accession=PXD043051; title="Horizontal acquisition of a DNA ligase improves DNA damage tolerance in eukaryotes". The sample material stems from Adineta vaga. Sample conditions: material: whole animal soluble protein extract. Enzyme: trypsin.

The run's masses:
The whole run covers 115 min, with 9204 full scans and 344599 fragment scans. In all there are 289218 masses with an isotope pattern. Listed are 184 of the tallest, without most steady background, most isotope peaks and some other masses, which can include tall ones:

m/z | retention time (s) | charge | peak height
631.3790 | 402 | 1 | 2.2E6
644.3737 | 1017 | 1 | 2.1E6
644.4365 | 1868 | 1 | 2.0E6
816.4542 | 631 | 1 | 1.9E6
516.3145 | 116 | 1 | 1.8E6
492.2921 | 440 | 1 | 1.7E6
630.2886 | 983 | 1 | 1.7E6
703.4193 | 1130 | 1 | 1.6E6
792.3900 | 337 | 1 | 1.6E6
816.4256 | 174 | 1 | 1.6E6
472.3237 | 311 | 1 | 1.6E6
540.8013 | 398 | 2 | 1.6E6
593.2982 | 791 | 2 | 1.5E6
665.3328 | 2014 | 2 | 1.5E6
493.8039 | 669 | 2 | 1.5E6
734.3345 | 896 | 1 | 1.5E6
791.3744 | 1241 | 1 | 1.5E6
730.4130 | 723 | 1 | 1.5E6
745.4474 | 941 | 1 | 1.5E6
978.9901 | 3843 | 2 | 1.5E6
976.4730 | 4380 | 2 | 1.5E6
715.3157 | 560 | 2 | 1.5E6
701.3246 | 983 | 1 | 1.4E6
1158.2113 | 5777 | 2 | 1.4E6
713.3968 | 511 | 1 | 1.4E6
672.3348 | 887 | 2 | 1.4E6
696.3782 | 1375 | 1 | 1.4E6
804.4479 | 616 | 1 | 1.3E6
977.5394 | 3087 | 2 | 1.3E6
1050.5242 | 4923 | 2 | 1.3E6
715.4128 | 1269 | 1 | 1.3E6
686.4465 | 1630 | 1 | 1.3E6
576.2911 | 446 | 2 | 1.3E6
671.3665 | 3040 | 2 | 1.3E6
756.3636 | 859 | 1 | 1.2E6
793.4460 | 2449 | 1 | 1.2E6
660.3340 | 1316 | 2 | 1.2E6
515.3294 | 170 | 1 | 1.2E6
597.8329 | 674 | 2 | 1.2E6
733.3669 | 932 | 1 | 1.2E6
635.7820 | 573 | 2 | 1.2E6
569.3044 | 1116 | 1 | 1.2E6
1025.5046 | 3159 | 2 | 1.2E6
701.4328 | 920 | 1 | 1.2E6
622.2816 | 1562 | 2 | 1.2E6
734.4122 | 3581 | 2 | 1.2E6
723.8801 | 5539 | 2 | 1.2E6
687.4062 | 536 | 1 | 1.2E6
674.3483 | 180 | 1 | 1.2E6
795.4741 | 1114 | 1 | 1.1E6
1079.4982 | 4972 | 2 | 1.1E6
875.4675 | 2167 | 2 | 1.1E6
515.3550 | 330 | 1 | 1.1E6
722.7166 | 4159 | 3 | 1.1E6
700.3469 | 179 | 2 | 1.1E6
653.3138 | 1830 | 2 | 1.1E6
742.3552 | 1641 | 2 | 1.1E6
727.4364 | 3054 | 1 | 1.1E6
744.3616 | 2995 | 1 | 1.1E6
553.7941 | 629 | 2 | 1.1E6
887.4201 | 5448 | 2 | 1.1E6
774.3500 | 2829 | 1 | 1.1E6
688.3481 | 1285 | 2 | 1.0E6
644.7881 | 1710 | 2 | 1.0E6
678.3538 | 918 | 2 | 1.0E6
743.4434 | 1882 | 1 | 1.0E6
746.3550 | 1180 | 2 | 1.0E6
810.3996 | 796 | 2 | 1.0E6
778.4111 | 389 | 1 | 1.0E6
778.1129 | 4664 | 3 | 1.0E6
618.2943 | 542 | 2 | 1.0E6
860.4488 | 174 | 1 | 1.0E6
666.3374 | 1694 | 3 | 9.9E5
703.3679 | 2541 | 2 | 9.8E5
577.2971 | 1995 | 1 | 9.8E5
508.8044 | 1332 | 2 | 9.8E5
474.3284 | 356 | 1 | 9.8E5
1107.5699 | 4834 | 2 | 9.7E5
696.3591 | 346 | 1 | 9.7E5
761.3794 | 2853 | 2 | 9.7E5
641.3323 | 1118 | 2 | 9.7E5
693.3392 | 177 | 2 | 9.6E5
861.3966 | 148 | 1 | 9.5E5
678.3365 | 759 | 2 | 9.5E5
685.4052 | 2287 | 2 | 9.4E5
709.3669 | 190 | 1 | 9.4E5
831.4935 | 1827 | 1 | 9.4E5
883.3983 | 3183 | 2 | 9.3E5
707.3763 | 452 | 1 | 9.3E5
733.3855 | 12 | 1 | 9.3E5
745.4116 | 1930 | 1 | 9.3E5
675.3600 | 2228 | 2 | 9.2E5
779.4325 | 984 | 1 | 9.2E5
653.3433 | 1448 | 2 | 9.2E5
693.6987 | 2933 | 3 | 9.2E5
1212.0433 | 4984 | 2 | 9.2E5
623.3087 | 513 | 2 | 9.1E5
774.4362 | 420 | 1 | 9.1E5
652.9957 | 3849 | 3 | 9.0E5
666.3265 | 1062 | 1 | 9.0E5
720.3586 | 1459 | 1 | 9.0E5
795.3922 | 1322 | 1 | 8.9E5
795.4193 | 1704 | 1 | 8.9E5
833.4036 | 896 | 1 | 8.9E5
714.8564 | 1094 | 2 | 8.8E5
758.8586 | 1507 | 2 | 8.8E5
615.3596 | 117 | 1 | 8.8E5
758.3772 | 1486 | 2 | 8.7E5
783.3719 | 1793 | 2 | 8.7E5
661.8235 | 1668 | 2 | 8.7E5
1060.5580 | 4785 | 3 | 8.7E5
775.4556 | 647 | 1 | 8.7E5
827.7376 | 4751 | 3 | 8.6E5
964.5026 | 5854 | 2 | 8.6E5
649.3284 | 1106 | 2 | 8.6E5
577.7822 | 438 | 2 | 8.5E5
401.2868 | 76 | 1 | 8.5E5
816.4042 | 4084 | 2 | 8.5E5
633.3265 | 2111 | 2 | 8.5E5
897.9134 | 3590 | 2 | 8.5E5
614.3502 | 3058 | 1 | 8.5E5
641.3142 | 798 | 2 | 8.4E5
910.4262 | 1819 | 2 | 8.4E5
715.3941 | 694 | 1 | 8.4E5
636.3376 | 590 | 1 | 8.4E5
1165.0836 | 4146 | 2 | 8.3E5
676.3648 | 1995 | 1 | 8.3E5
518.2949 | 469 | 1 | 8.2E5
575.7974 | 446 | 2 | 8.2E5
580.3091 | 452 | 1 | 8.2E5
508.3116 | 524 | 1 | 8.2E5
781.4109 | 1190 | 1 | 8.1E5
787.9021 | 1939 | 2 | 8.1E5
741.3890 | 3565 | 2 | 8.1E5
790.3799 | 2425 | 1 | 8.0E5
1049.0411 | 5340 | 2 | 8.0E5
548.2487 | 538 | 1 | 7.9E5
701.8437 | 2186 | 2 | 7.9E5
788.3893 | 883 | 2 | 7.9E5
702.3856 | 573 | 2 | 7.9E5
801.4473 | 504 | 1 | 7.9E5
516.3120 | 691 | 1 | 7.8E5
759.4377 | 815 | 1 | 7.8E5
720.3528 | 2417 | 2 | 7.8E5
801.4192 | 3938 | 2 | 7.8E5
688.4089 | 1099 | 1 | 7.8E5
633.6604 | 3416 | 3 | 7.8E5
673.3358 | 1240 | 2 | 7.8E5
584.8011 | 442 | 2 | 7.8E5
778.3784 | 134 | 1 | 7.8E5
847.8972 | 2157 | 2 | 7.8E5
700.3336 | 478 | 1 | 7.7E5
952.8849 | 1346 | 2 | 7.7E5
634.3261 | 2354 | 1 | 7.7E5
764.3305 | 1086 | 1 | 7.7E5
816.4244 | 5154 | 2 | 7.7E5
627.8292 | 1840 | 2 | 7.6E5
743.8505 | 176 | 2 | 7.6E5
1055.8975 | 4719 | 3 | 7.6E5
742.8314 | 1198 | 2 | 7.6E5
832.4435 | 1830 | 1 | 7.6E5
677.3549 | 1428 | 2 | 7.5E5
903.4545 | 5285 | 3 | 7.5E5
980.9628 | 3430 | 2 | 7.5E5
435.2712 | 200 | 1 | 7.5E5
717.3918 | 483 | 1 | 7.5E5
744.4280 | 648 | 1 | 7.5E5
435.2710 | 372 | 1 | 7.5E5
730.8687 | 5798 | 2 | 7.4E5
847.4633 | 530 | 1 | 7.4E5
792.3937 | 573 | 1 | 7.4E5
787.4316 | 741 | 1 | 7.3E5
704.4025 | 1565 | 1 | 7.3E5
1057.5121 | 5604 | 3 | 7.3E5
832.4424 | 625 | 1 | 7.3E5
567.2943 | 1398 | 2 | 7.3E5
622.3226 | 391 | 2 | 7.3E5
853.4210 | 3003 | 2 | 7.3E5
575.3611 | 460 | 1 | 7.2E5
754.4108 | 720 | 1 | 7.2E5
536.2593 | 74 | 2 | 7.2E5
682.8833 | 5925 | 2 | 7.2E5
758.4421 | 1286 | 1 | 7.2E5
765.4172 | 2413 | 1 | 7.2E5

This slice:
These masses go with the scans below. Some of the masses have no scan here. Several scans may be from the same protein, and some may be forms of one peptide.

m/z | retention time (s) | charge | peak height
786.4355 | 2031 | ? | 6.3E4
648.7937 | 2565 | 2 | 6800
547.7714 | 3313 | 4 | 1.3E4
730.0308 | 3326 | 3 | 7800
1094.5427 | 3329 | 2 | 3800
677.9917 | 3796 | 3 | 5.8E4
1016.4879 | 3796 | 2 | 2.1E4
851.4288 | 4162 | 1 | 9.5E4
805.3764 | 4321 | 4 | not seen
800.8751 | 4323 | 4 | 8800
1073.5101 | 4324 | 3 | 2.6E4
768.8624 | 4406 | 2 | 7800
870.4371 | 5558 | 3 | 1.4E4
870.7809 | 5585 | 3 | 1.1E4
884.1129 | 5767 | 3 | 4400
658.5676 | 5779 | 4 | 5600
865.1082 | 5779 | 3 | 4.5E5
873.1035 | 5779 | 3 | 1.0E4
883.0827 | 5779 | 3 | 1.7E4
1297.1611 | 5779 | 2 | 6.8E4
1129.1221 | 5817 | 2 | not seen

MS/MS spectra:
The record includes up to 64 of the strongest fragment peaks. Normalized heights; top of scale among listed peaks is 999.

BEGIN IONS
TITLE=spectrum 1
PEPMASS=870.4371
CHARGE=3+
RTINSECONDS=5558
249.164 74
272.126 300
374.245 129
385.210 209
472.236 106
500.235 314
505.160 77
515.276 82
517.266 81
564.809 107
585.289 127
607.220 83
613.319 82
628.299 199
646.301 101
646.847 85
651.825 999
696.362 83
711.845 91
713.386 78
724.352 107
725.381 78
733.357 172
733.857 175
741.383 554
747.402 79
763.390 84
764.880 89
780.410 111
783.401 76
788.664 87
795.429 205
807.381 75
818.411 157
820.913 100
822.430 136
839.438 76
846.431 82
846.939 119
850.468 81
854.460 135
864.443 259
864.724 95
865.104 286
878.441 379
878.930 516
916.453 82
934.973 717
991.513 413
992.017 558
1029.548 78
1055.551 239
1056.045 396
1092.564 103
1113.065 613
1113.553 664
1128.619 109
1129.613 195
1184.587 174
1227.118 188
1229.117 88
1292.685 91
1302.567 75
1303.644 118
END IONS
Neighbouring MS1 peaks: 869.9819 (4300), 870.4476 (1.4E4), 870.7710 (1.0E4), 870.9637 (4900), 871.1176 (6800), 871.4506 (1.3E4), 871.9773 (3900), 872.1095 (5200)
Suggested sequence: GVDLDQLLDLNTEQLM(+15.99)PLLHC(+57.02)R
Estimated probability: 98%
Assigned peaks: 934.973 y15²⁺; 1113.065 y18²⁺; 992.017 y16²⁺+i; 741.383 b7; 991.513 y16²⁺; 878.441 y14²⁺; 500.235 b5; 272.126 b3; 864.443 parent-H2O³⁺; 1055.551 y8; 385.210 b4; 795.429 y6; 628.299 b6; 1227.118 y20²⁺; 818.411 y20³⁺; 854.460 b8; 585.289 y4; 846.939 y14-CH4SO²⁺+i; 724.352 b7-NH3; 820.913 y13²⁺; 846.431 y14-CH4SO²⁺; 713.386 a7

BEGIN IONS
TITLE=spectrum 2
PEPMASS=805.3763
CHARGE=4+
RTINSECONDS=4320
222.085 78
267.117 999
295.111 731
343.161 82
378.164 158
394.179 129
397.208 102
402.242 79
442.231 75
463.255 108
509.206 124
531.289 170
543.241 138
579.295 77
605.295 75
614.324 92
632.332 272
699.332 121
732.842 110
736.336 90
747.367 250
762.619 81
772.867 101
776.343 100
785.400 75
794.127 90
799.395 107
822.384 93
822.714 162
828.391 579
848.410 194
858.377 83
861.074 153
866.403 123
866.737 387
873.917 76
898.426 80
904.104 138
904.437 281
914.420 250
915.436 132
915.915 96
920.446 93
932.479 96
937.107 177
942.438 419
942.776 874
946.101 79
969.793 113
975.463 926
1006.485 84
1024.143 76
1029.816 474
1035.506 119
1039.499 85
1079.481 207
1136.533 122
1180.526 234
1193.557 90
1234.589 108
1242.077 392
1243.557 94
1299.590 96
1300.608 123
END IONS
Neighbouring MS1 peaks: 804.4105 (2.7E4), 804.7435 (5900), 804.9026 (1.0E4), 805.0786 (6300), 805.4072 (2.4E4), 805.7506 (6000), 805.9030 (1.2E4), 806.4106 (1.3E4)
Suggested sequence: MYVDLNPDSDKIIYSHFTC(+57.02)ATDTENIR
Estimated probability: 99%
Assigned peaks: 267.117 a2; 975.463 y25³⁺; 942.776 y24³⁺+i; 295.111 b2; 828.391 y21³⁺; 1029.816 y26³⁺; 942.438 y24³⁺; 1242.077 y21²⁺; 904.437 y23³⁺+i; 632.332 y5; 914.420 y15²⁺; 747.367 y6; 1180.526 y10; 1079.481 y9; 848.410 y7; 531.289 y4; 378.164 YVD internal; 904.104 y23³⁺; 543.241 PDSDK internal; 394.179 b3; 509.206 b4; 866.403 y22³⁺; 776.343 y13²⁺; 614.324 y5-H2O; 736.336 b6; 1193.557 y20²⁺; 343.161 DLN internal; 402.242 y3; 442.231 VDLN internal

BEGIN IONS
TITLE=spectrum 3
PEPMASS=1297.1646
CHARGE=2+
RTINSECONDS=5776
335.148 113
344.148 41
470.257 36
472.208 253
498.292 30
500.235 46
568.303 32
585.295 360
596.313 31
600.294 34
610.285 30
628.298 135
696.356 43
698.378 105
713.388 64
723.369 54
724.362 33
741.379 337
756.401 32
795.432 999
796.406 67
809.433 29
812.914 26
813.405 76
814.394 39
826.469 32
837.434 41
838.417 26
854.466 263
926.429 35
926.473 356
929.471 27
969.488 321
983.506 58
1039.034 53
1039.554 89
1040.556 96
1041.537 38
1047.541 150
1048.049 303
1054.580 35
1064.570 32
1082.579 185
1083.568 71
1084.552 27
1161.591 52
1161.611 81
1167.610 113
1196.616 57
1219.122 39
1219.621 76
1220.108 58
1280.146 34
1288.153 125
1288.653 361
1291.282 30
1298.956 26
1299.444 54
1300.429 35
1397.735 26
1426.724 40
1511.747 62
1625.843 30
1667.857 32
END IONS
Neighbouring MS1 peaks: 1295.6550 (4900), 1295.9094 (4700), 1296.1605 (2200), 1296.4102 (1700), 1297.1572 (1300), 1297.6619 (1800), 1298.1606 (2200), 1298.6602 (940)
Compared with scan 1, the neutral mass is about 15.97 Da lighter. The peaks in common include scan 1's b5, b6, b7, b8, y4 and y6. Moved by the same mass, divided by the ion's charge: that scan's y8 to 1039.554, y13²⁺ to 812.914, y16²⁺ to 983.506, y20²⁺ to 1219.122.
Suggested sequence: GVDLDQLLDLNTEQLMPLLHC(+57.02)R
Estimated probability: 98%
Assigned peaks: 795.432 y6; 1288.653 parent-NH3²⁺; 585.295 y4; 926.473 y7; 741.379 b7; 969.488 b9; 1048.049 y17²⁺+i; 854.466 b8; 472.208 y3; 1082.579 b10; 1047.541 y17²⁺; 628.298 b6; 1288.153 parent-H2O²⁺; 335.148 y2; 1167.610 y9; 698.378 y5; 1040.556 y8+i; 1039.554 y8; 1219.621 y20²⁺+i; 713.388 a7; 1511.747 y12; 983.506 y16²⁺; 1196.616 b11; 723.369 b7-H2O; 1039.034 y17-NH3²⁺; 1161.591 y19²⁺; 500.235 b5; 344.148 DLD internal; 837.434 b8-NH3; 1426.724 b13; 1219.122 y20²⁺; 1054.580 a10; 724.362 b7-NH3; 826.469 a8; 1064.570 b10-H2O; 1667.857 b15; 610.285 b6-H2O; 812.914 y13²⁺

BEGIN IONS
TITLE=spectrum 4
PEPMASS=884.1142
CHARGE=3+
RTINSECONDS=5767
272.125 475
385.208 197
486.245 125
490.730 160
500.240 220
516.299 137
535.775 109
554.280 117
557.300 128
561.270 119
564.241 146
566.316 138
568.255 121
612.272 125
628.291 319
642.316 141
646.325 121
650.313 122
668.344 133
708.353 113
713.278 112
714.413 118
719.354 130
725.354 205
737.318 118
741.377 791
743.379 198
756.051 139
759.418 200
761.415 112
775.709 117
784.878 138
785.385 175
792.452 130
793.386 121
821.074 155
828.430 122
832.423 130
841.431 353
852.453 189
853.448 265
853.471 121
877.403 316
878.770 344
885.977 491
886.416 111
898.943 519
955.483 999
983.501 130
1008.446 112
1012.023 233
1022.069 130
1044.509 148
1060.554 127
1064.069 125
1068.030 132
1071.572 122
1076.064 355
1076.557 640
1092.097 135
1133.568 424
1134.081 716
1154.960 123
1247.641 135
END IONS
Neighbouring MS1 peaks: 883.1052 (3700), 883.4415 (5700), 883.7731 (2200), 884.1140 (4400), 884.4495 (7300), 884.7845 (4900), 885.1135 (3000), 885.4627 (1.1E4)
Against scan 3, this peptide measures about 57.01 Da heavier. Shared peaks include scan 3's b5, b6 and b7. Shifted by that mass, divided by the ion's charge: that scan's y4 to 642.316, y6 to 852.453, y7 to 983.501, y13²⁺ to 841.431, y16²⁺ to 1012.023.
Suggested sequence: GVDLDQLLDLNTEQLMPLLH(+57.02)C(+57.02)R
Estimated probability: 65%
Next best: GVDLDQLLDLNTEQLMPLIH(+57.02)C(+57.02)R (prob. 10%)
Assigned peaks, assuming the first: 955.483 y15²⁺; 741.377 b7; 1076.557 y17²⁺+i; 898.943 y14²⁺; 272.125 b3; 1133.568 y18²⁺; 1076.064 y17²⁺; 841.431 y13²⁺; 628.291 b6; 1012.023 y16²⁺; 500.240 b5; 385.208 b4; 852.453 y6; 785.385 y12²⁺+i; 642.316 y4; 784.878 y12²⁺; 1247.641 y20²⁺; 668.344 y10-H2O²⁺; 719.354 y11-NH3²⁺; 832.423 y13-H2O²⁺; 983.501 y7

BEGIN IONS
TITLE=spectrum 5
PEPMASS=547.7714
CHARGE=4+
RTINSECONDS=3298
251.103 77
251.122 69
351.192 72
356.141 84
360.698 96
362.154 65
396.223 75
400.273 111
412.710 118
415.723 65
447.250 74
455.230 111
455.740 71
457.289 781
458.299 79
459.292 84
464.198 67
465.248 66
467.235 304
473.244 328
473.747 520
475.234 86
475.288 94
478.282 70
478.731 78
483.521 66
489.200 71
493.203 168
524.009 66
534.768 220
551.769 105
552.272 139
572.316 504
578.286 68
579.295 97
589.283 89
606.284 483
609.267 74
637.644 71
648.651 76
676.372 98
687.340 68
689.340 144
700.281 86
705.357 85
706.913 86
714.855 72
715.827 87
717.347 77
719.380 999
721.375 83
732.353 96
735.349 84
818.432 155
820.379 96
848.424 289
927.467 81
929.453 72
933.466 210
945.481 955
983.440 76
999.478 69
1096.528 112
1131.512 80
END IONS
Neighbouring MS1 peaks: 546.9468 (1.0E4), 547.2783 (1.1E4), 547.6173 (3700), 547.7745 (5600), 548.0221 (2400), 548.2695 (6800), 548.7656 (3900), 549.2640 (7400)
Suggested sequence: IMHSHLVDYFPEFDGPKR
Estimated probability: 99%
Assigned peaks: 945.481 y8; 457.289 y4; 572.316 y5; 606.284 b5; 473.244 y8²⁺; 467.235 b8²⁺; 848.424 y7; 933.466 b8; 493.203 MHSH internal; 818.432 b7; 1096.528 b9; 400.273 y3; 735.349 b12²⁺; 356.141 MHS internal; 927.467 y8-H2O; 648.651 y16³⁺; 351.192 y6-H2O²⁺; 489.200 PEFD internal; 578.286 a5; 465.248 HLVD internal

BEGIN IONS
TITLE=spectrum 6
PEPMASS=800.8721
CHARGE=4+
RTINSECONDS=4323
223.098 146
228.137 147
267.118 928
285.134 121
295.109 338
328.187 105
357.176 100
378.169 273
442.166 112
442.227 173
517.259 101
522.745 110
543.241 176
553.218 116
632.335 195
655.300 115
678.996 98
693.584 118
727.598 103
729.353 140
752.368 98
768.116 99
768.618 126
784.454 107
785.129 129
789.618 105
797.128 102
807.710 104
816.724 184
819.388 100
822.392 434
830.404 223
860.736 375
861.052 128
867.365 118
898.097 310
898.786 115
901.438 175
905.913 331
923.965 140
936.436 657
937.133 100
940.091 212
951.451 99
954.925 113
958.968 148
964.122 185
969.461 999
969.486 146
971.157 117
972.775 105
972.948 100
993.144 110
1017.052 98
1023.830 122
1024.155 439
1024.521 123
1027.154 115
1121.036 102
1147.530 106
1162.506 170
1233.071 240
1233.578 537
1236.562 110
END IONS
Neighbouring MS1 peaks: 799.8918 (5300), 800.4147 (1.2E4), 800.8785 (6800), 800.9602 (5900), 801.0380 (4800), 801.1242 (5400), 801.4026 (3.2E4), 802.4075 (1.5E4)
Suggested sequence: MYVDLNPDSDKIIYSHFTC(+57.02)ATD(-18.01)TENIR
Estimated probability: 35%
Assigned peaks: 969.461 y25³⁺; 267.118 a2; 936.436 y24³⁺; 1233.578 y21²⁺+i; 822.392 y21³⁺; 295.109 b2; 898.097 y23³⁺; 378.169 YVD internal; 1233.071 y21²⁺; 830.404 y7; 632.335 y5; 543.241 PDSDK internal; 901.438 y8; 442.227 VDLN internal; 1162.506 y10; 729.353 y6; 1023.830 y26³⁺; 285.134 HF internal; 655.300 y11²⁺; 1236.562 b21²⁺; 328.187 VDL internal; 357.176 ENI internal; 768.116 y26⁴⁺

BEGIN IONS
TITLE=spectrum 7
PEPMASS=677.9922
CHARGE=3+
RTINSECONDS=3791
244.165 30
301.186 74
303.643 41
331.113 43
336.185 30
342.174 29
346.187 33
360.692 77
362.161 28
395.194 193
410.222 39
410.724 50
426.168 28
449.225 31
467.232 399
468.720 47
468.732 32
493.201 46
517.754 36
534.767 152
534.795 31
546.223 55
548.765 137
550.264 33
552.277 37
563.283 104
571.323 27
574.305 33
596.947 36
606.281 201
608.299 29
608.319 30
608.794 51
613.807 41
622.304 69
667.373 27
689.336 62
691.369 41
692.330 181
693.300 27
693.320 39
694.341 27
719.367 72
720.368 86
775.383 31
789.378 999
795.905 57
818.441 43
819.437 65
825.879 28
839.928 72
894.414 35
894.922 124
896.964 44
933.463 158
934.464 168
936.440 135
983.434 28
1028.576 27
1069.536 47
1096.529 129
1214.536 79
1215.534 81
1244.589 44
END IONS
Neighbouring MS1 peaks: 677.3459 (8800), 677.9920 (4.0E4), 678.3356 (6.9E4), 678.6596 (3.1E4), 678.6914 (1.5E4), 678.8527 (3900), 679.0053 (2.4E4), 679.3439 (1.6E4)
Compared with scan 5, this peptide measures about 156.10 Da lighter. Recurring here: scan 5's b5, b7, b8, b8²⁺ and b9. Shifted by that mass, divided by the ion's charge: scan 5's y3 to 244.165 (y2 here), y4 to 301.186 (y3 here), y7 to 692.330 (y6 here), y8 to 789.378 (y7 here), y8²⁺ to 395.194 (y7²⁺ here).
Suggested sequence: IMHSHLVDYFPEFDGPK
Estimated probability: 99%
Assigned peaks: 789.378 y7; 467.232 b8²⁺; 606.281 b5; 395.194 y7²⁺; 692.330 y6; 934.464 b8+i; 933.463 b8; 548.765 b9²⁺; 936.440 y8; 1096.529 b9; 894.922 b15²⁺; 563.283 y5; 1215.534 y10+i; 1214.536 y10; 301.186 y3; 719.367 b6; 622.304 b10²⁺; 546.223 PEFDG internal; 493.201 MHSH internal; 818.441 b7; 691.369 a6; 303.643 b5²⁺; 894.414 y15²⁺; 550.264 y9²⁺; 468.732 y8²⁺; 244.165 y2; 426.168 DYF internal; 825.879 y14²⁺

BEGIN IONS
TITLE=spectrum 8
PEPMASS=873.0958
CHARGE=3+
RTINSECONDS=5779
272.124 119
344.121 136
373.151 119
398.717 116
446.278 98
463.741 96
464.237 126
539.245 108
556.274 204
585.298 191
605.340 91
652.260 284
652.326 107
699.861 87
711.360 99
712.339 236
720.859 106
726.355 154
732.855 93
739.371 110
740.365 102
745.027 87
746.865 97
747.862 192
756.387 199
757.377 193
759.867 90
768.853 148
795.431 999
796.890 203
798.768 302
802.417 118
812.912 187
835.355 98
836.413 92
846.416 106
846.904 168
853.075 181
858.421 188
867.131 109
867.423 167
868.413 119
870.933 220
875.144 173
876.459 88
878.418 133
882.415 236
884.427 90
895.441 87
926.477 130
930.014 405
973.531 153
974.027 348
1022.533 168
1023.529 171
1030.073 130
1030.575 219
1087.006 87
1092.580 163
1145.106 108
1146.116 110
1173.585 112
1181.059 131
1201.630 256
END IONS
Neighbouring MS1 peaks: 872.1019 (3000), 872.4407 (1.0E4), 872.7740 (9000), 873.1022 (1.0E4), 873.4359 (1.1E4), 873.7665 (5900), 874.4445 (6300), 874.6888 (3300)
Suggested sequence: GVDLDQLLDLNTEQLMPLLHC(+57.02)R with an aluminium ion in place of three protons (+23.958 Da); the site is not settled
Estimated probability: 35%
Next best: GVDLDQLLDLNTEQLMPLIHC(+57.02)R and an aluminium ion in place of three protons (+23.958 Da), position not fixed by the fragments (prob. 5%)
Assigned peaks, assuming the first: 795.431 y6; 882.415 y14²⁺; 756.387 y12²⁺; 747.862 y12-NH3²⁺; 585.298 y4; 812.912 y13²⁺; 1023.529 y8-NH3+i; 1022.533 y8-NH3; 867.423 parent-NH3³⁺; 926.477 y7; 272.124 b3; 1173.585 y19²⁺; 463.741 y7²⁺

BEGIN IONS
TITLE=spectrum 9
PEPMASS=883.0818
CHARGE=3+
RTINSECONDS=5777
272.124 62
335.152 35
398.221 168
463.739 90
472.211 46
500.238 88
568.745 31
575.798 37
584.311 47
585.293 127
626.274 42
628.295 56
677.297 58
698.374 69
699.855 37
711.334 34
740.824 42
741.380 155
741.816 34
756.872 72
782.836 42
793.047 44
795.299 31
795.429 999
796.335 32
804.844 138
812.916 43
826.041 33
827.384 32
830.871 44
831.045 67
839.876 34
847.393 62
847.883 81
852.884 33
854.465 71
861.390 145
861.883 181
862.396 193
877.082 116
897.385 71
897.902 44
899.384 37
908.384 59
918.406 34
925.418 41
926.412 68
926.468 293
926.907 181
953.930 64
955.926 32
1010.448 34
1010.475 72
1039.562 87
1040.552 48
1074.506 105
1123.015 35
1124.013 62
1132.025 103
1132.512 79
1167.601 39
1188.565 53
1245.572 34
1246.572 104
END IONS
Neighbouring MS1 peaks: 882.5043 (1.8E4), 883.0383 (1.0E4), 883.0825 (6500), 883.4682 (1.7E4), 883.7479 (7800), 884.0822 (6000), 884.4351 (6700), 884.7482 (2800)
Compared with scan 1, the neutral mass is about 37.93 Da heavier. Recurring here: scan 1's b3, b5, b6, b7, b8, y4 and y6. Shifted by that mass, divided by the ion's charge: that scan's y13²⁺ to 839.876, y15²⁺ to 953.930, y16²⁺ to 1010.475, y18²⁺ to 1132.025.
Suggested sequence: GVDLDQLLDLNTEQLM(+15.99)PLLHC(+57.02)R plus a calcium ion in place of two protons (+37.947 Da), site not determined
Estimated probability: 75%
Next best: GVDLDQLLDLNTEQLM(+15.99)PLIHC(+57.02)R plus a calcium ion in place of two protons (+37.947 Da), site not determined (prob. 15%)
Assigned peaks, assuming the first: 795.429 y6; 398.221 y6²⁺; 741.380 b7; 585.293 y4; 877.082 parent-H2O³⁺; 1074.506 y17²⁺; 1132.025 y18²⁺; 500.238 b5; 1010.475 y16²⁺; 854.465 b8; 897.385 y14²⁺; 698.374 y5; 953.930 y15²⁺; 272.124 b3; 628.295 b6; 1188.565 y19²⁺; 472.211 y3; 830.871 y13-H2O²⁺; 335.152 y2; 1123.015 y18-H2O²⁺; 839.876 y13²⁺

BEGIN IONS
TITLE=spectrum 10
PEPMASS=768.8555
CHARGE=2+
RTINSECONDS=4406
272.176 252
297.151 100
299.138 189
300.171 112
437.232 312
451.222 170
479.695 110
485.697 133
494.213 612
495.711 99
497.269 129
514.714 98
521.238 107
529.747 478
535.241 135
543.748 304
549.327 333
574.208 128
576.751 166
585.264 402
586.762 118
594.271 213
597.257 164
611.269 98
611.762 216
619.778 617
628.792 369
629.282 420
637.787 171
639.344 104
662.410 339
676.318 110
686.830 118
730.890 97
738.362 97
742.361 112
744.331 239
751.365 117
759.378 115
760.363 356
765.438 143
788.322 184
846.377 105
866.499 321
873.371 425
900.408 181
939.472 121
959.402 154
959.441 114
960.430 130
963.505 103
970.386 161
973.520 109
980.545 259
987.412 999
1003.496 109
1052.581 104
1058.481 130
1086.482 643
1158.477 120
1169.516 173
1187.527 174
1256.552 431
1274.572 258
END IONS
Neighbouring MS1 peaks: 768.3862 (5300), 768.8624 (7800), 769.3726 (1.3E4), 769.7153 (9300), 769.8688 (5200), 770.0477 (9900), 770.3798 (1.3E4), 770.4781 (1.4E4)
Suggested sequence: WIHC(+57.02)FENVTSIM
Estimated probability: 99%
Assigned peaks: 987.412 b7; 1086.482 b8; 494.213 b7²⁺; 1256.552 b10-H2O; 873.371 b6; 629.282 b10-NH3²⁺; 585.264 b9-H2O²⁺; 628.792 b10-H2O²⁺; 437.232 b3; 543.748 b8²⁺; 1274.572 b10; 272.176 a2; 744.331 b5; 594.271 b9²⁺; 1187.527 b9; 1169.516 b9-H2O; 637.787 b10²⁺; 451.222 y4; 597.257 b4; 970.386 b7-NH3; 535.241 b8-NH3²⁺; 485.697 b7-NH3²⁺; 574.208 HC(+57.02)FE internal; 300.171 b2

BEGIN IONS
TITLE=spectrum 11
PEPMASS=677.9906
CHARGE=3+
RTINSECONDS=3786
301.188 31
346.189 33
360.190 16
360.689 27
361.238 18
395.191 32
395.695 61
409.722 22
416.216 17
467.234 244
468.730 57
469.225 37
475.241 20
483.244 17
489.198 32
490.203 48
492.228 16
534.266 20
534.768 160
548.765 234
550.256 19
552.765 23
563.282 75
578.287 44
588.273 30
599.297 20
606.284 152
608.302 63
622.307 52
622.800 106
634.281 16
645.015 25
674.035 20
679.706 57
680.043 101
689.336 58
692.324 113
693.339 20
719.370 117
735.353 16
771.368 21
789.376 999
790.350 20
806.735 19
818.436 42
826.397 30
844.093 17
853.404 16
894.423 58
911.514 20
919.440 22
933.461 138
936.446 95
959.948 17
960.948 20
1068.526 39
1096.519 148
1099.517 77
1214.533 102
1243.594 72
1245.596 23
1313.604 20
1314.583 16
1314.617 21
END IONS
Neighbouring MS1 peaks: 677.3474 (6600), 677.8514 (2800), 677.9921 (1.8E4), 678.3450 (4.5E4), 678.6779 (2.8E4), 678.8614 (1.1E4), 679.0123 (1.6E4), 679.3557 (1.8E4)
The same precursor as scan 7 and at about the same time. The peaks in common include that scan's y6, y7, y7²⁺, y8, y8²⁺, y9²⁺, y10 and y15²⁺.
Suggested sequence: IMHSHLVDYFPEFDGPK
Estimated probability: 99%
Assigned peaks: 789.376 y7; 467.234 b8²⁺; 548.765 b9²⁺; 606.284 b5; 1096.519 b9; 933.461 b8; 719.370 b6; 692.324 y6; 1214.533 y10; 936.446 y8; 1099.517 y9; 563.282 y5; 1243.594 b10; 894.423 y15²⁺; 468.730 y8²⁺; 622.307 b10²⁺; 578.287 a5; 818.436 b7; 1068.526 a9; 469.225 b4; 395.191 y7²⁺; 489.198 PEFD internal; 301.188 y3; 588.273 b5-H2O; 409.722 b7²⁺; 1314.617 y11+i; 771.368 y7-H2O; 475.241 HSHL internal; 1313.604 y11; 550.256 y9²⁺; 416.216 y4; 959.948 y16²⁺; 735.353 b12²⁺; 360.190 b6²⁺

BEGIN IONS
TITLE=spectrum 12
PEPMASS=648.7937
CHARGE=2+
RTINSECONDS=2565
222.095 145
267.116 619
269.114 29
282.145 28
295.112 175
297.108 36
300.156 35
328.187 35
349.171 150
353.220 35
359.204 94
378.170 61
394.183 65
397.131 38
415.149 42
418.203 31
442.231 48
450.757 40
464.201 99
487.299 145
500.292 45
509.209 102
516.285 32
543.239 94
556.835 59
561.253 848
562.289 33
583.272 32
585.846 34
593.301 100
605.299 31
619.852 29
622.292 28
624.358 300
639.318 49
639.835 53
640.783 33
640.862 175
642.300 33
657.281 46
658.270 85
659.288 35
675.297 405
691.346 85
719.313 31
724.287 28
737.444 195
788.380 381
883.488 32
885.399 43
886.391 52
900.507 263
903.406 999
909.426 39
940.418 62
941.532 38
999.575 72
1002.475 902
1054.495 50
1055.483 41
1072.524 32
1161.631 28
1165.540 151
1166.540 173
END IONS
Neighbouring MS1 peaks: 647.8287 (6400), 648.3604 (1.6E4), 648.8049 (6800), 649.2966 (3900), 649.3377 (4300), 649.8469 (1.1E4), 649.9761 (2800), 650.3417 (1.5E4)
Against scan 2, this peptide measures about 1921.90 Da lighter. Recurring here: scan 2's b2, b3 and b4.
Suggested sequence: MYVDLNPDSDK
Estimated probability: 99%
Assigned peaks: 903.406 y8; 1002.475 y9; 561.253 y5; 267.116 a2; 675.297 y6; 788.380 y7; 295.112 b2; 1166.540 y10+i; 1165.540 y10; 349.171 y3; 509.209 b4; 464.201 y4; 543.239 y5-H2O; 658.270 y6-NH3; 394.183 b3; 378.170 YVD internal; 442.231 VDLN internal; 657.281 y6-H2O; 885.399 y8-H2O; 415.149 PDSD internal; 328.187 VDL internal; 583.272 y10²⁺; 719.313 b6-NH3; 622.292 b5

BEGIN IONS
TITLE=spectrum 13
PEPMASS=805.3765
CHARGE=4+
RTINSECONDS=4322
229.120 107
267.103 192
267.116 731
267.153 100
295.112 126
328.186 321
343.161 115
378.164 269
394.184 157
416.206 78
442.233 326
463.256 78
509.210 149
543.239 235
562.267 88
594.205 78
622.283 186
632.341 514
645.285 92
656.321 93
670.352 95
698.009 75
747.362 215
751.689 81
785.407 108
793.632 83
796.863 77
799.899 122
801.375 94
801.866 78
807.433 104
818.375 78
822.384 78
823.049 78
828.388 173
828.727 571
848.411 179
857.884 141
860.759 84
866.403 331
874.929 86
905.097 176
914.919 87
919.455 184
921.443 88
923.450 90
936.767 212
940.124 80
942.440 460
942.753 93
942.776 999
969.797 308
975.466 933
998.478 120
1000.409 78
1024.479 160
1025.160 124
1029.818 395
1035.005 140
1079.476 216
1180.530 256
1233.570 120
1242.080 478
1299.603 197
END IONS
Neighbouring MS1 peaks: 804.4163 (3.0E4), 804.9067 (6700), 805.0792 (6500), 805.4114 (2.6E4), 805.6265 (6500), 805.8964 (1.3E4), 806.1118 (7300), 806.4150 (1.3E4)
Same precursor as scan 2 and at about the same time. Recurring here: that scan's y9, y10, y21²⁺, y21³⁺, y22³⁺, y24³⁺, y25³⁺ and y26³⁺.
Suggested sequence: MYVDLNPDSDKIIYSHFTC(+57.02)ATDTENIR
Estimated probability: 99%
Assigned peaks: 942.776 y24³⁺+i; 975.466 y25³⁺; 267.116 a2; 632.341 y5; 1242.080 y21²⁺; 942.440 y24³⁺; 1029.818 y26³⁺; 866.403 y22³⁺; 442.233 VDLN internal; 328.186 VDL internal; 378.164 YVD internal; 1180.530 y10; 543.239 PDSDK internal; 1079.476 y9; 747.362 y6; 622.283 b5; 919.455 y8; 848.411 y7; 828.388 y21³⁺; 394.184 b3; 509.210 b4; 857.884 y14²⁺; 1035.005 y17²⁺; 295.112 b2; 1233.570 y21-NH3²⁺; 343.161 DLN internal; 229.120 DL internal; 656.321 PDSDKI internal

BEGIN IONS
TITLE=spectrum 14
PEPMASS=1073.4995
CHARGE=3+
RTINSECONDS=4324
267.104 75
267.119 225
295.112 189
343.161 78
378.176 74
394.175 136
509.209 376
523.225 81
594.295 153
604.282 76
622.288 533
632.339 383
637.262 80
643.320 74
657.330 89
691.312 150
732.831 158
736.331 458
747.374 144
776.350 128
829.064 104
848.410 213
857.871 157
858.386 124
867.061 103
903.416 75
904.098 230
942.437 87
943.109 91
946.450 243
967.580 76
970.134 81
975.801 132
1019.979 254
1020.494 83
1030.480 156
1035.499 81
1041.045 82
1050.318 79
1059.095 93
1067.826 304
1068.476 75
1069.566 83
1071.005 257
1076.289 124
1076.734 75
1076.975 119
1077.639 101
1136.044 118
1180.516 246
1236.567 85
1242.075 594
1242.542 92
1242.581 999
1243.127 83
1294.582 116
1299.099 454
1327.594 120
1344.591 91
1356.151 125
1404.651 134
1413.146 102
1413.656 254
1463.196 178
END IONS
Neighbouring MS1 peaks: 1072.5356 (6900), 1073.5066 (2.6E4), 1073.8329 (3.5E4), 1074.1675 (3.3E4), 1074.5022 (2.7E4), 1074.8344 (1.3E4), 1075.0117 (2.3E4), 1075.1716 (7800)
The same neutral mass as scan 13, at another charge and at about the same time. The peaks in common include that scan's b5, y5, y6, y7, y10, y14²⁺, y21²⁺ and y24³⁺.
Suggested sequence: MYVDLNPDSDKIIYSHFTC(+57.02)ATDTENIR
Estimated probability: 98%
Assigned peaks: 1242.581 y21²⁺+i; 1242.075 y21²⁺; 622.288 b5; 736.331 b6; 1299.099 y22²⁺; 632.339 y5; 509.209 b4; 1067.826 parent-NH3³⁺; 1019.979 b17²⁺; 1413.656 y24²⁺+i; 1180.516 y10; 946.450 b16²⁺; 267.119 a2; 848.410 y7; 295.112 b2; 732.831 y12²⁺; 857.871 y14²⁺; 594.295 a5; 747.374 y6; 394.175 b3; 1404.651 y24-NH3²⁺; 776.350 y13²⁺; 1327.594 y11; 1136.044 y19²⁺; 1413.146 y24²⁺; 1344.591 b23²⁺; 942.437 y24³⁺; 1236.567 b21²⁺; 343.161 DLN internal; 604.282 b5-H2O

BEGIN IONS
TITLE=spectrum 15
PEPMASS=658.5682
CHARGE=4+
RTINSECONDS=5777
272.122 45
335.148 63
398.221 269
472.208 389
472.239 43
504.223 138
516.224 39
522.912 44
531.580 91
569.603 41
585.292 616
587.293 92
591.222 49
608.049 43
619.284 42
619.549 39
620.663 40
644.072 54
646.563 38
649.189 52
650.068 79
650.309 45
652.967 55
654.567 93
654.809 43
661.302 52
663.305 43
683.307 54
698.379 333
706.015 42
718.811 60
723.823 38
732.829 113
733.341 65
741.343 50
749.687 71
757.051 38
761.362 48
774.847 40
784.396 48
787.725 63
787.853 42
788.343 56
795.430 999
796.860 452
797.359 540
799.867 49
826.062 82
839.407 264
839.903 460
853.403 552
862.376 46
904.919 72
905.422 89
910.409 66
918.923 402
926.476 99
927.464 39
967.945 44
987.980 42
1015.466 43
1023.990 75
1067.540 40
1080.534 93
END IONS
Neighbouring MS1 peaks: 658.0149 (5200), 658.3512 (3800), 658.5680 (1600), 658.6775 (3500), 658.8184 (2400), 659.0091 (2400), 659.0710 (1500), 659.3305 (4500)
Suggested sequence: GVDLDQLLDLNTEQLMPLLHC(+57.02)R, carrying a calcium ion in place of two protons (+37.947 Da) at an undetermined site
Estimated probability: 35%
Next best: GVDLDQLLDLNTEQLMPLIHC(+57.02)R and a calcium ion in place of two protons (+37.947 Da), position not fixed by the fragments (prob. 5%)
Assigned peaks, assuming the first: 795.430 y6; 585.292 y4; 472.208 y3; 698.379 y5; 398.221 y6²⁺; 926.476 y7; 749.687 y18³⁺; 335.148 y2; 272.122 b3; 472.239 TEQL internal; 619.549 y20⁴⁺

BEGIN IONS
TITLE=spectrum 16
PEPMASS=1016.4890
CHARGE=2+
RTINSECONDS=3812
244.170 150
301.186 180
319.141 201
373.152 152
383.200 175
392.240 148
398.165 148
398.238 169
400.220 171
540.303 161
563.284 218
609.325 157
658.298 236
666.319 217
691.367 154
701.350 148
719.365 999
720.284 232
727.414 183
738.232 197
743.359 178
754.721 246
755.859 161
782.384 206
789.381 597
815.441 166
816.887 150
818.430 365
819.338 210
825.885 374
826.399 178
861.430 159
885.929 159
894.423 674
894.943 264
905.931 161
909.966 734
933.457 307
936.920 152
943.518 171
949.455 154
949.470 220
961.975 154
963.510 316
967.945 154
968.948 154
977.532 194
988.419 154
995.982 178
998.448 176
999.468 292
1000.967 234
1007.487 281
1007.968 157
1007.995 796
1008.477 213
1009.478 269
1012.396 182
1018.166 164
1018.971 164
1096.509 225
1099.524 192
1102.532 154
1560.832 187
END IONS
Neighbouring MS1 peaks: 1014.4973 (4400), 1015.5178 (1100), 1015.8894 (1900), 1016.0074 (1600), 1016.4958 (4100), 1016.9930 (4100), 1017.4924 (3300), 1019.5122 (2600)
The same neutral mass as scan 7, at another charge and at about the same time. The peaks in common include scan 7's b8, b9, y2, y3, y5, y7, y14²⁺ and y15²⁺.
Suggested sequence: IMHSHLVDYFPEFDGPK
Estimated probability: 99%
Assigned peaks: 719.365 b6; 894.423 y15²⁺; 789.381 y7; 825.885 y14²⁺; 818.430 b7; 933.457 b8; 1007.487 parent-H2O²⁺; 1096.509 b9; 563.284 y5; 1008.477 parent-NH3²⁺+i; 782.384 y13²⁺; 1099.524 y9; 301.186 y3; 1007.968 parent-NH3²⁺; 691.367 a6; 244.170 y2; 816.887 y14-H2O²⁺; 701.350 b6-H2O

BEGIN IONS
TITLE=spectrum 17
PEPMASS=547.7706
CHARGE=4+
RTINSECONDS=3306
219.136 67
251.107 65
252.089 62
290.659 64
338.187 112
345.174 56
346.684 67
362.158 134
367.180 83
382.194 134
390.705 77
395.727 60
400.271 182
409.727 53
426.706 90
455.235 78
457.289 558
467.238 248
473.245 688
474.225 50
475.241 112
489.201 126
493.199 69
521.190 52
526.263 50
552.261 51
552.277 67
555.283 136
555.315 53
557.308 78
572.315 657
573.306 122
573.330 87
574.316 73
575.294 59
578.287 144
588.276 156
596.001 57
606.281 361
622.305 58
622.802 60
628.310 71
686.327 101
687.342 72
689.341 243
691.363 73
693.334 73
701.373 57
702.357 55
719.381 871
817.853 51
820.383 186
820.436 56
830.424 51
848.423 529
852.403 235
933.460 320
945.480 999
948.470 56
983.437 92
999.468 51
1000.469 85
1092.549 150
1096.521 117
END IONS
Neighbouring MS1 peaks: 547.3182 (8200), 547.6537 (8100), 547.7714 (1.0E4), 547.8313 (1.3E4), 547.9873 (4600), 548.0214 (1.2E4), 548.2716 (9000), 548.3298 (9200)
Same precursor as scan 5 and at about the same time. The peaks in common include that scan's b8²⁺, b9, y3, y4, y5, y7, y8 and y8²⁺.
Suggested sequence: IMHSHLVDYFPEFDGPKR
Estimated probability: 99%
Assigned peaks: 945.480 y8; 719.381 y6; 473.245 y8²⁺; 572.315 y5; 457.289 y4; 848.423 y7; 606.281 b5; 933.460 b8; 467.238 b8²⁺; 400.271 y3; 588.276 b5-H2O; 1092.549 y9; 578.287 a5; 555.283 y5-NH3; 382.194 b3; 362.158 HSH internal; 489.201 PEFD internal; 1096.521 b9; 475.241 HSHL internal; 628.310 y10²⁺; 493.199 MHSH internal; 622.802 b10²⁺+i; 622.305 b10²⁺; 701.373 y6-H2O; 702.357 y6-NH3; 409.727 b7²⁺; 830.424 y7-H2O

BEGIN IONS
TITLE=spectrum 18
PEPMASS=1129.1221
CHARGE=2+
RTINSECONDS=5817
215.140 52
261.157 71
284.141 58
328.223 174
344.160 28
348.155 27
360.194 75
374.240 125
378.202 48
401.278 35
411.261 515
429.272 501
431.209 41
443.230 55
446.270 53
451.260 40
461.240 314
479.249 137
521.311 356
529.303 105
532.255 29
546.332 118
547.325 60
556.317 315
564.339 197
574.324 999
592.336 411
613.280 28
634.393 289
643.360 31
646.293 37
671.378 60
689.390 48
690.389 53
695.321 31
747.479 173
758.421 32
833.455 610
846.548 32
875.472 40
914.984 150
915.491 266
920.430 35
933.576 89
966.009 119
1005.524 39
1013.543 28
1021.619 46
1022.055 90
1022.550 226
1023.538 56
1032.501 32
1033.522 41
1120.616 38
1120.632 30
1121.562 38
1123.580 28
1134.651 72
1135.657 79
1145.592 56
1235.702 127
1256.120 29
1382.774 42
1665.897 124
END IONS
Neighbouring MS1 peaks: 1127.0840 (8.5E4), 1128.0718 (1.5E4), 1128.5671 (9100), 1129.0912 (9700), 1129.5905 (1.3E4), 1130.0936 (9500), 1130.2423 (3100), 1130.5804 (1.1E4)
Suggested sequence: TIITYPWFTNSSVILFLNK
Estimated probability: 99%
Assigned peaks: 574.324 b5-H2O; 833.455 y14²⁺; 411.261 b4-H2O; 429.272 b4; 592.336 b5; 521.311 y4; 634.393 y5; 915.491 y15²⁺+i; 1022.550 b8; 564.339 a5; 328.223 b3; 747.479 y6; 914.984 y15²⁺; 1235.702 y11; 374.240 y3; 1665.897 y14; 1022.055 y17²⁺; 933.576 y8; 1135.657 y10+i; 360.194 ITY-H2O internal; 1134.651 y10; 261.157 y2; 671.378 b6-H2O; 284.141 PW internal; 215.140 b2; 378.202 ITY internal; 689.390 b6; 1382.774 y12; 431.209 PWF internal; 875.472 b7; 1120.616 parent-NH3²⁺; 401.278 a4; 846.548 y7; 532.255 PWFT internal; 1123.580 b9; 1013.543 y17-NH3²⁺

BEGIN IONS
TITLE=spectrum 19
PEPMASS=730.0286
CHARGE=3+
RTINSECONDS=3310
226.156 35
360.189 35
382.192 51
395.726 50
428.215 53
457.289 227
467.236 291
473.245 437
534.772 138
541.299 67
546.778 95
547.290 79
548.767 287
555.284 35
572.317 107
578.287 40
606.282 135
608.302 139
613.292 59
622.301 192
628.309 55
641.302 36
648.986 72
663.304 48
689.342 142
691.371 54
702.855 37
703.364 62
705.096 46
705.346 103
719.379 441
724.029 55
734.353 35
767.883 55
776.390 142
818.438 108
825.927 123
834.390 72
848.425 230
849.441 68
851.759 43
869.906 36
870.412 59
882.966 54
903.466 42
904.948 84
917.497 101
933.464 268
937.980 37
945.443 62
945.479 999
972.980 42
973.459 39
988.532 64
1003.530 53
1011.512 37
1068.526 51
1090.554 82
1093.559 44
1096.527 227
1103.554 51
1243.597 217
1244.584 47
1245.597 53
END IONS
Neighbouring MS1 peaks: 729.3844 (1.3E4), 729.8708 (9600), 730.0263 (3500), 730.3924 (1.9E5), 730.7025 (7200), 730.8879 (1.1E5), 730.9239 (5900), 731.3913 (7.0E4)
Same neutral mass as scan 5, in a different charge state and at about the same time. Recurring here: scan 5's b8, b8²⁺, b9, y4, y5, y7, y8 and y8²⁺.
Suggested sequence: IMHSHLVDYFPEFDGPKR
Estimated probability: 99%
Assigned peaks: 945.479 y8; 473.245 y8²⁺; 467.236 b8²⁺; 548.767 b9²⁺; 933.464 b8; 848.425 y7; 1096.527 b9; 457.289 y4; 1243.597 b10; 622.301 b10²⁺; 606.282 b5; 818.438 b7; 572.317 y5; 546.778 y9²⁺; 613.292 b10-H2O²⁺; 628.309 y10²⁺; 724.029 parent-H2O³⁺; 1068.526 a9; 382.192 b3; 578.287 a5; 360.189 b6²⁺; 226.156 PK internal

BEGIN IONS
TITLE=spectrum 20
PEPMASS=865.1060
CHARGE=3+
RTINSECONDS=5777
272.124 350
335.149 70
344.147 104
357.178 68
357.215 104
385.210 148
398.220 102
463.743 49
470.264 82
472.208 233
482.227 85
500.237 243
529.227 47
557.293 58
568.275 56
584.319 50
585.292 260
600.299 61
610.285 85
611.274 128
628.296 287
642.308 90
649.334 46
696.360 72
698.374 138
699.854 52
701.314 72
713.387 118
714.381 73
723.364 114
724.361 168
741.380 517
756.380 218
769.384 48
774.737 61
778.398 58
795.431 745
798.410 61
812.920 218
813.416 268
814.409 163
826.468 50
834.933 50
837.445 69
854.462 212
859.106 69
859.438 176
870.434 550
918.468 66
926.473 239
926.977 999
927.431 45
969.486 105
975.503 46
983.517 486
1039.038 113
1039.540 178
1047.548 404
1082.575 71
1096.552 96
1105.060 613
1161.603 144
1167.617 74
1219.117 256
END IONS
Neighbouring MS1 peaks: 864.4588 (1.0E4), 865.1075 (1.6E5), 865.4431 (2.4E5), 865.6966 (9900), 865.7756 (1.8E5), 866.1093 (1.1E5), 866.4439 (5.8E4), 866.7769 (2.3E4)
Same neutral mass as scan 3, in a different charge state and at about the same time. Recurring here: that scan's y6, y7, y9, y13²⁺, y16²⁺, y17²⁺, y19²⁺ and y20²⁺.
Suggested sequence: GVDLDQLLDLNTEQLMPLLHC(+57.02)R
Estimated probability: 98%
Assigned peaks: 926.977 y15²⁺; 795.431 y6; 1105.060 y18²⁺; 870.434 y14²⁺; 741.380 b7; 983.517 y16²⁺; 1047.548 y17²⁺; 272.124 b3; 628.296 b6; 813.416 y13²⁺+i; 585.292 y4; 1219.117 y20²⁺; 500.237 b5; 926.473 y7; 472.208 y3; 756.380 y12²⁺; 812.920 y13²⁺; 854.462 b8; 1039.540 y17-NH3²⁺+i; 859.438 parent-NH3³⁺; 385.210 b4; 1161.603 y19²⁺; 698.374 y5; 611.274 b6-NH3; 713.387 a7; 723.364 b7-H2O; 1039.038 y17-NH3²⁺; 969.486 b9; 344.147 DLD internal; 357.215 a4; 398.220 y6²⁺; 1096.552 y18-NH3²⁺; 482.227 b5-H2O; 610.285 b6-H2O; 470.264 LDQL internal; 1167.617 y9; 1082.575 b10; 335.149 y2; 837.445 b8-NH3; 859.106 parent-H2O³⁺; 357.178 LDQ internal; 918.468 y15-NH3²⁺; 774.737 y19³⁺; 600.299 a6; 778.398 y6-NH3; 826.468 a8; 463.743 y7²⁺

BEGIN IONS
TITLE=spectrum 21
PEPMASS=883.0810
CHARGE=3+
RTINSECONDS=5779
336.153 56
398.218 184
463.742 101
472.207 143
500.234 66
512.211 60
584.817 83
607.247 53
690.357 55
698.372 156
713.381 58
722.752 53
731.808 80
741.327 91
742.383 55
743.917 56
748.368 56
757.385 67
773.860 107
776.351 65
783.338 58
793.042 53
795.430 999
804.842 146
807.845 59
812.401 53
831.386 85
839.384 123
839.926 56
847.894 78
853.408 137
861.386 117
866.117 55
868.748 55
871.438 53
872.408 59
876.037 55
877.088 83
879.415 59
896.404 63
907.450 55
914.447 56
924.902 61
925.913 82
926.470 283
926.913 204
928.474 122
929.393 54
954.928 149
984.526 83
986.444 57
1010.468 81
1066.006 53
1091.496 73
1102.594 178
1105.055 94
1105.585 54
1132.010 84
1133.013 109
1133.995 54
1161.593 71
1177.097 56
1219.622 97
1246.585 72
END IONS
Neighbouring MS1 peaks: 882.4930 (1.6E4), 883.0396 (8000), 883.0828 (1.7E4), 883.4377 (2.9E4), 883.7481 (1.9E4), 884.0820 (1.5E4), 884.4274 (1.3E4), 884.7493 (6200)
Suggested sequence: GVDLDQLLDLNTEQLM(+15.99)PLLHC(+57.02)R + a calcium ion in place of two protons (+37.947 Da) (site open)
Estimated probability: 35%
Next best: GVDLDQLLDLNTEQLM(+15.99)PLIHC(+57.02)R + a calcium ion in place of two protons (+37.947 Da) (site open) (prob. 5%)
Assigned peaks, assuming the first: 795.430 y6; 398.218 y6²⁺; 698.372 y5; 472.207 y3; 831.386 y13-NH3²⁺; 1132.010 y18²⁺; 877.088 parent-H2O³⁺; 1010.468 y16²⁺; 500.234 b5; 783.338 y12²⁺; 1066.006 y17-NH3²⁺

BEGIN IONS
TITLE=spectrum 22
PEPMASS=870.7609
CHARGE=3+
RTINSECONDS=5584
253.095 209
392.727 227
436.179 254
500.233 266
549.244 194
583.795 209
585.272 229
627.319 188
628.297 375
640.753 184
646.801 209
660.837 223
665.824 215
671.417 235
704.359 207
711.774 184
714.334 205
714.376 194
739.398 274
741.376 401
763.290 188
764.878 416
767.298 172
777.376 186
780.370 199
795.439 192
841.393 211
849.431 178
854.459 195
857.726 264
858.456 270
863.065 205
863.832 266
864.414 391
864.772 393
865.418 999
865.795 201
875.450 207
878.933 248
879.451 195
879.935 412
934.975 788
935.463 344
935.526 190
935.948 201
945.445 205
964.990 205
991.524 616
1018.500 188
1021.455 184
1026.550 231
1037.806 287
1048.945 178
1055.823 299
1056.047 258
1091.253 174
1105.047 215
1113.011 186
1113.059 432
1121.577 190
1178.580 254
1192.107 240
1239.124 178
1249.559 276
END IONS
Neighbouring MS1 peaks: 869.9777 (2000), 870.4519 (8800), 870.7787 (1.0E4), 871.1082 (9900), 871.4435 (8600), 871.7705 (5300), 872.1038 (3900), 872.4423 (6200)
Suggested sequence: unassigned

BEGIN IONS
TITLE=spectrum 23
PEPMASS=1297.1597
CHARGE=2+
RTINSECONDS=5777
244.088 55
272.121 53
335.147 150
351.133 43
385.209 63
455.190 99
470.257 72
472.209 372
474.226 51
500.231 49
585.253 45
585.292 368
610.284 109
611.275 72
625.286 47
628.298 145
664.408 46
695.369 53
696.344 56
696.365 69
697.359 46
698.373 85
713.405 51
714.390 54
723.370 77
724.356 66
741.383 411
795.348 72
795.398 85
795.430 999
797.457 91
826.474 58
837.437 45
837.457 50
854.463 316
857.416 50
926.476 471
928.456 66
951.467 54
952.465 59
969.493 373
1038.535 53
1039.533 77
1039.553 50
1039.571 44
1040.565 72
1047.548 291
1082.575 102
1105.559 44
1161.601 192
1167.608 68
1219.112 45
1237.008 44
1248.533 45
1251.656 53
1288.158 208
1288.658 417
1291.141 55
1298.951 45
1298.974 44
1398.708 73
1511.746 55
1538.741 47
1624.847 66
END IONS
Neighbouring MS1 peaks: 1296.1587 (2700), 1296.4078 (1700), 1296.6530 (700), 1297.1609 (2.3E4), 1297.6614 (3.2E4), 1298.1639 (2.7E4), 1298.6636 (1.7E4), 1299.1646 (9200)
The same neutral mass as scan 20, in a different charge state and at about the same time. Recurring here: that scan's y4, y5, y6, y7, y9, y17²⁺, y19²⁺ and y20²⁺.
Suggested sequence: GVDLDQLLDLNTEQLMPLLHC(+57.02)R
Estimated probability: 98%
Assigned peaks: 795.430 y6; 926.476 y7; 1288.658 parent-NH3²⁺; 741.383 b7; 969.493 b9; 472.209 y3; 585.292 y4; 854.463 b8; 1047.548 y17²⁺; 1288.158 parent-H2O²⁺; 1161.601 y19²⁺; 335.147 y2; 628.298 b6; 610.284 b6-H2O; 1082.575 b10; 455.190 y3-NH3; 698.373 y5; 723.370 b7-H2O; 611.275 b6-NH3; 1167.608 y9; 724.356 b7-NH3; 1624.847 y13; 385.209 b4; 952.465 b9-NH3; 1511.746 y12; 951.467 b9-H2O; 272.121 b3; 1038.535 y17-H2O²⁺; 1039.553 y8; 500.231 b5; 1219.112 y20²⁺; 837.437 b8-NH3

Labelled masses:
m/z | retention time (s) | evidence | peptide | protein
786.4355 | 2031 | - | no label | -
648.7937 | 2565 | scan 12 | MYVDLNPDSDK | Guanine nucleotide-binding protein subunit alpha (A0A814CHG9)
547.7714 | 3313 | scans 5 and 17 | IMHSHLVDYFPEFDGPKR | Guanine nucleotide-binding protein subunit alpha (A0A814CHG9)
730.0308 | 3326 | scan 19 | IMHSHLVDYFPEFDGPKR | Guanine nucleotide-binding protein subunit alpha (A0A814CHG9)
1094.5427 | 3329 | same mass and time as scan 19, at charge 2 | IMHSHLVDYFPEFDGPKR | Guanine nucleotide-binding protein subunit alpha (A0A814CHG9)
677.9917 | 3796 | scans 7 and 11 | IMHSHLVDYFPEFDGPK | Guanine nucleotide-binding protein subunit alpha (A0A814CHG9)
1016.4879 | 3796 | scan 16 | IMHSHLVDYFPEFDGPK | Guanine nucleotide-binding protein subunit alpha (A0A814CHG9)
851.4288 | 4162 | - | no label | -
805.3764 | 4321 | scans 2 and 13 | MYVDLNPDSDKIIYSHFTC(+57.02)ATDTENIR | Guanine nucleotide-binding protein subunit alpha (A0A814CHG9)
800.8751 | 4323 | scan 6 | MYVDLNPDSDKIIYSHFTC(+57.02)ATD(-18.01)TENIR (only a guess) | Guanine nucleotide-binding protein subunit alpha (A0A814CHG9), if the peptide is right
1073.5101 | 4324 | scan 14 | MYVDLNPDSDKIIYSHFTC(+57.02)ATDTENIR | Guanine nucleotide-binding protein subunit alpha (A0A814CHG9)
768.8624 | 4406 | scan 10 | WIHC(+57.02)FENVTSIM | Guanine nucleotide-binding protein subunit alpha (A0A814CHG9)
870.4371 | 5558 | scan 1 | GVDLDQLLDLNTEQLM(+15.99)PLLHC(+57.02)R | Guanine nucleotide-binding protein subunit alpha (A0A814CHG9)
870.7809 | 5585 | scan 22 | no label | -
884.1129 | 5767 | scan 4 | GVDLDQLLDLNTEQLMPLLH(+57.02)C(+57.02)R (uncertain) | Guanine nucleotide-binding protein subunit alpha (A0A814CHG9), if the peptide is right
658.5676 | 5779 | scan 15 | GVDLDQLLDLNTEQLMPLLHC(+57.02)R with a calcium ion in place of two protons (+37.947 Da); the site is not settled (only a guess) | Guanine nucleotide-binding protein subunit alpha (A0A814CHG9), if the peptide is right
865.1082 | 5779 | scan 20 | GVDLDQLLDLNTEQLMPLLHC(+57.02)R | Guanine nucleotide-binding protein subunit alpha (A0A814CHG9)
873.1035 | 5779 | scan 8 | GVDLDQLLDLNTEQLMPLLHC(+57.02)R with an aluminium ion in place of three protons (+23.958 Da) (unlocalised) (only a guess) | Guanine nucleotide-binding protein subunit alpha (A0A814CHG9), if the peptide is right
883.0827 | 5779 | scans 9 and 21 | GVDLDQLLDLNTEQLM(+15.99)PLLHC(+57.02)R with a calcium ion in place of two protons (+37.947 Da); the site is not settled (I or L uncertain) | Guanine nucleotide-binding protein subunit alpha (A0A814CHG9)
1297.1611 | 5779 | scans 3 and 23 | GVDLDQLLDLNTEQLMPLLHC(+57.02)R | Guanine nucleotide-binding protein subunit alpha (A0A814CHG9)
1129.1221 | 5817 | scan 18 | TIITYPWFTNSSVILFLNK | Guanine nucleotide-binding protein subunit alpha (A0A814CHG9)

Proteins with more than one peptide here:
- Scans 1, 2, 3, 5, 7, 9, 10, 11, 12, 13, 14, 16, 17, 18, 19, 20 and 23: 7 peptides of Guanine nucleotide-binding protein subunit alpha (IZO911_LOCUS14429, A0A814CHG9, Adineta steineri). These scans cover residues 211-222, 252-270, 278-295, 307-333 and 384-405 of its 510 residues. Scans 4, 6, 8, 15 and 21 may belong here too.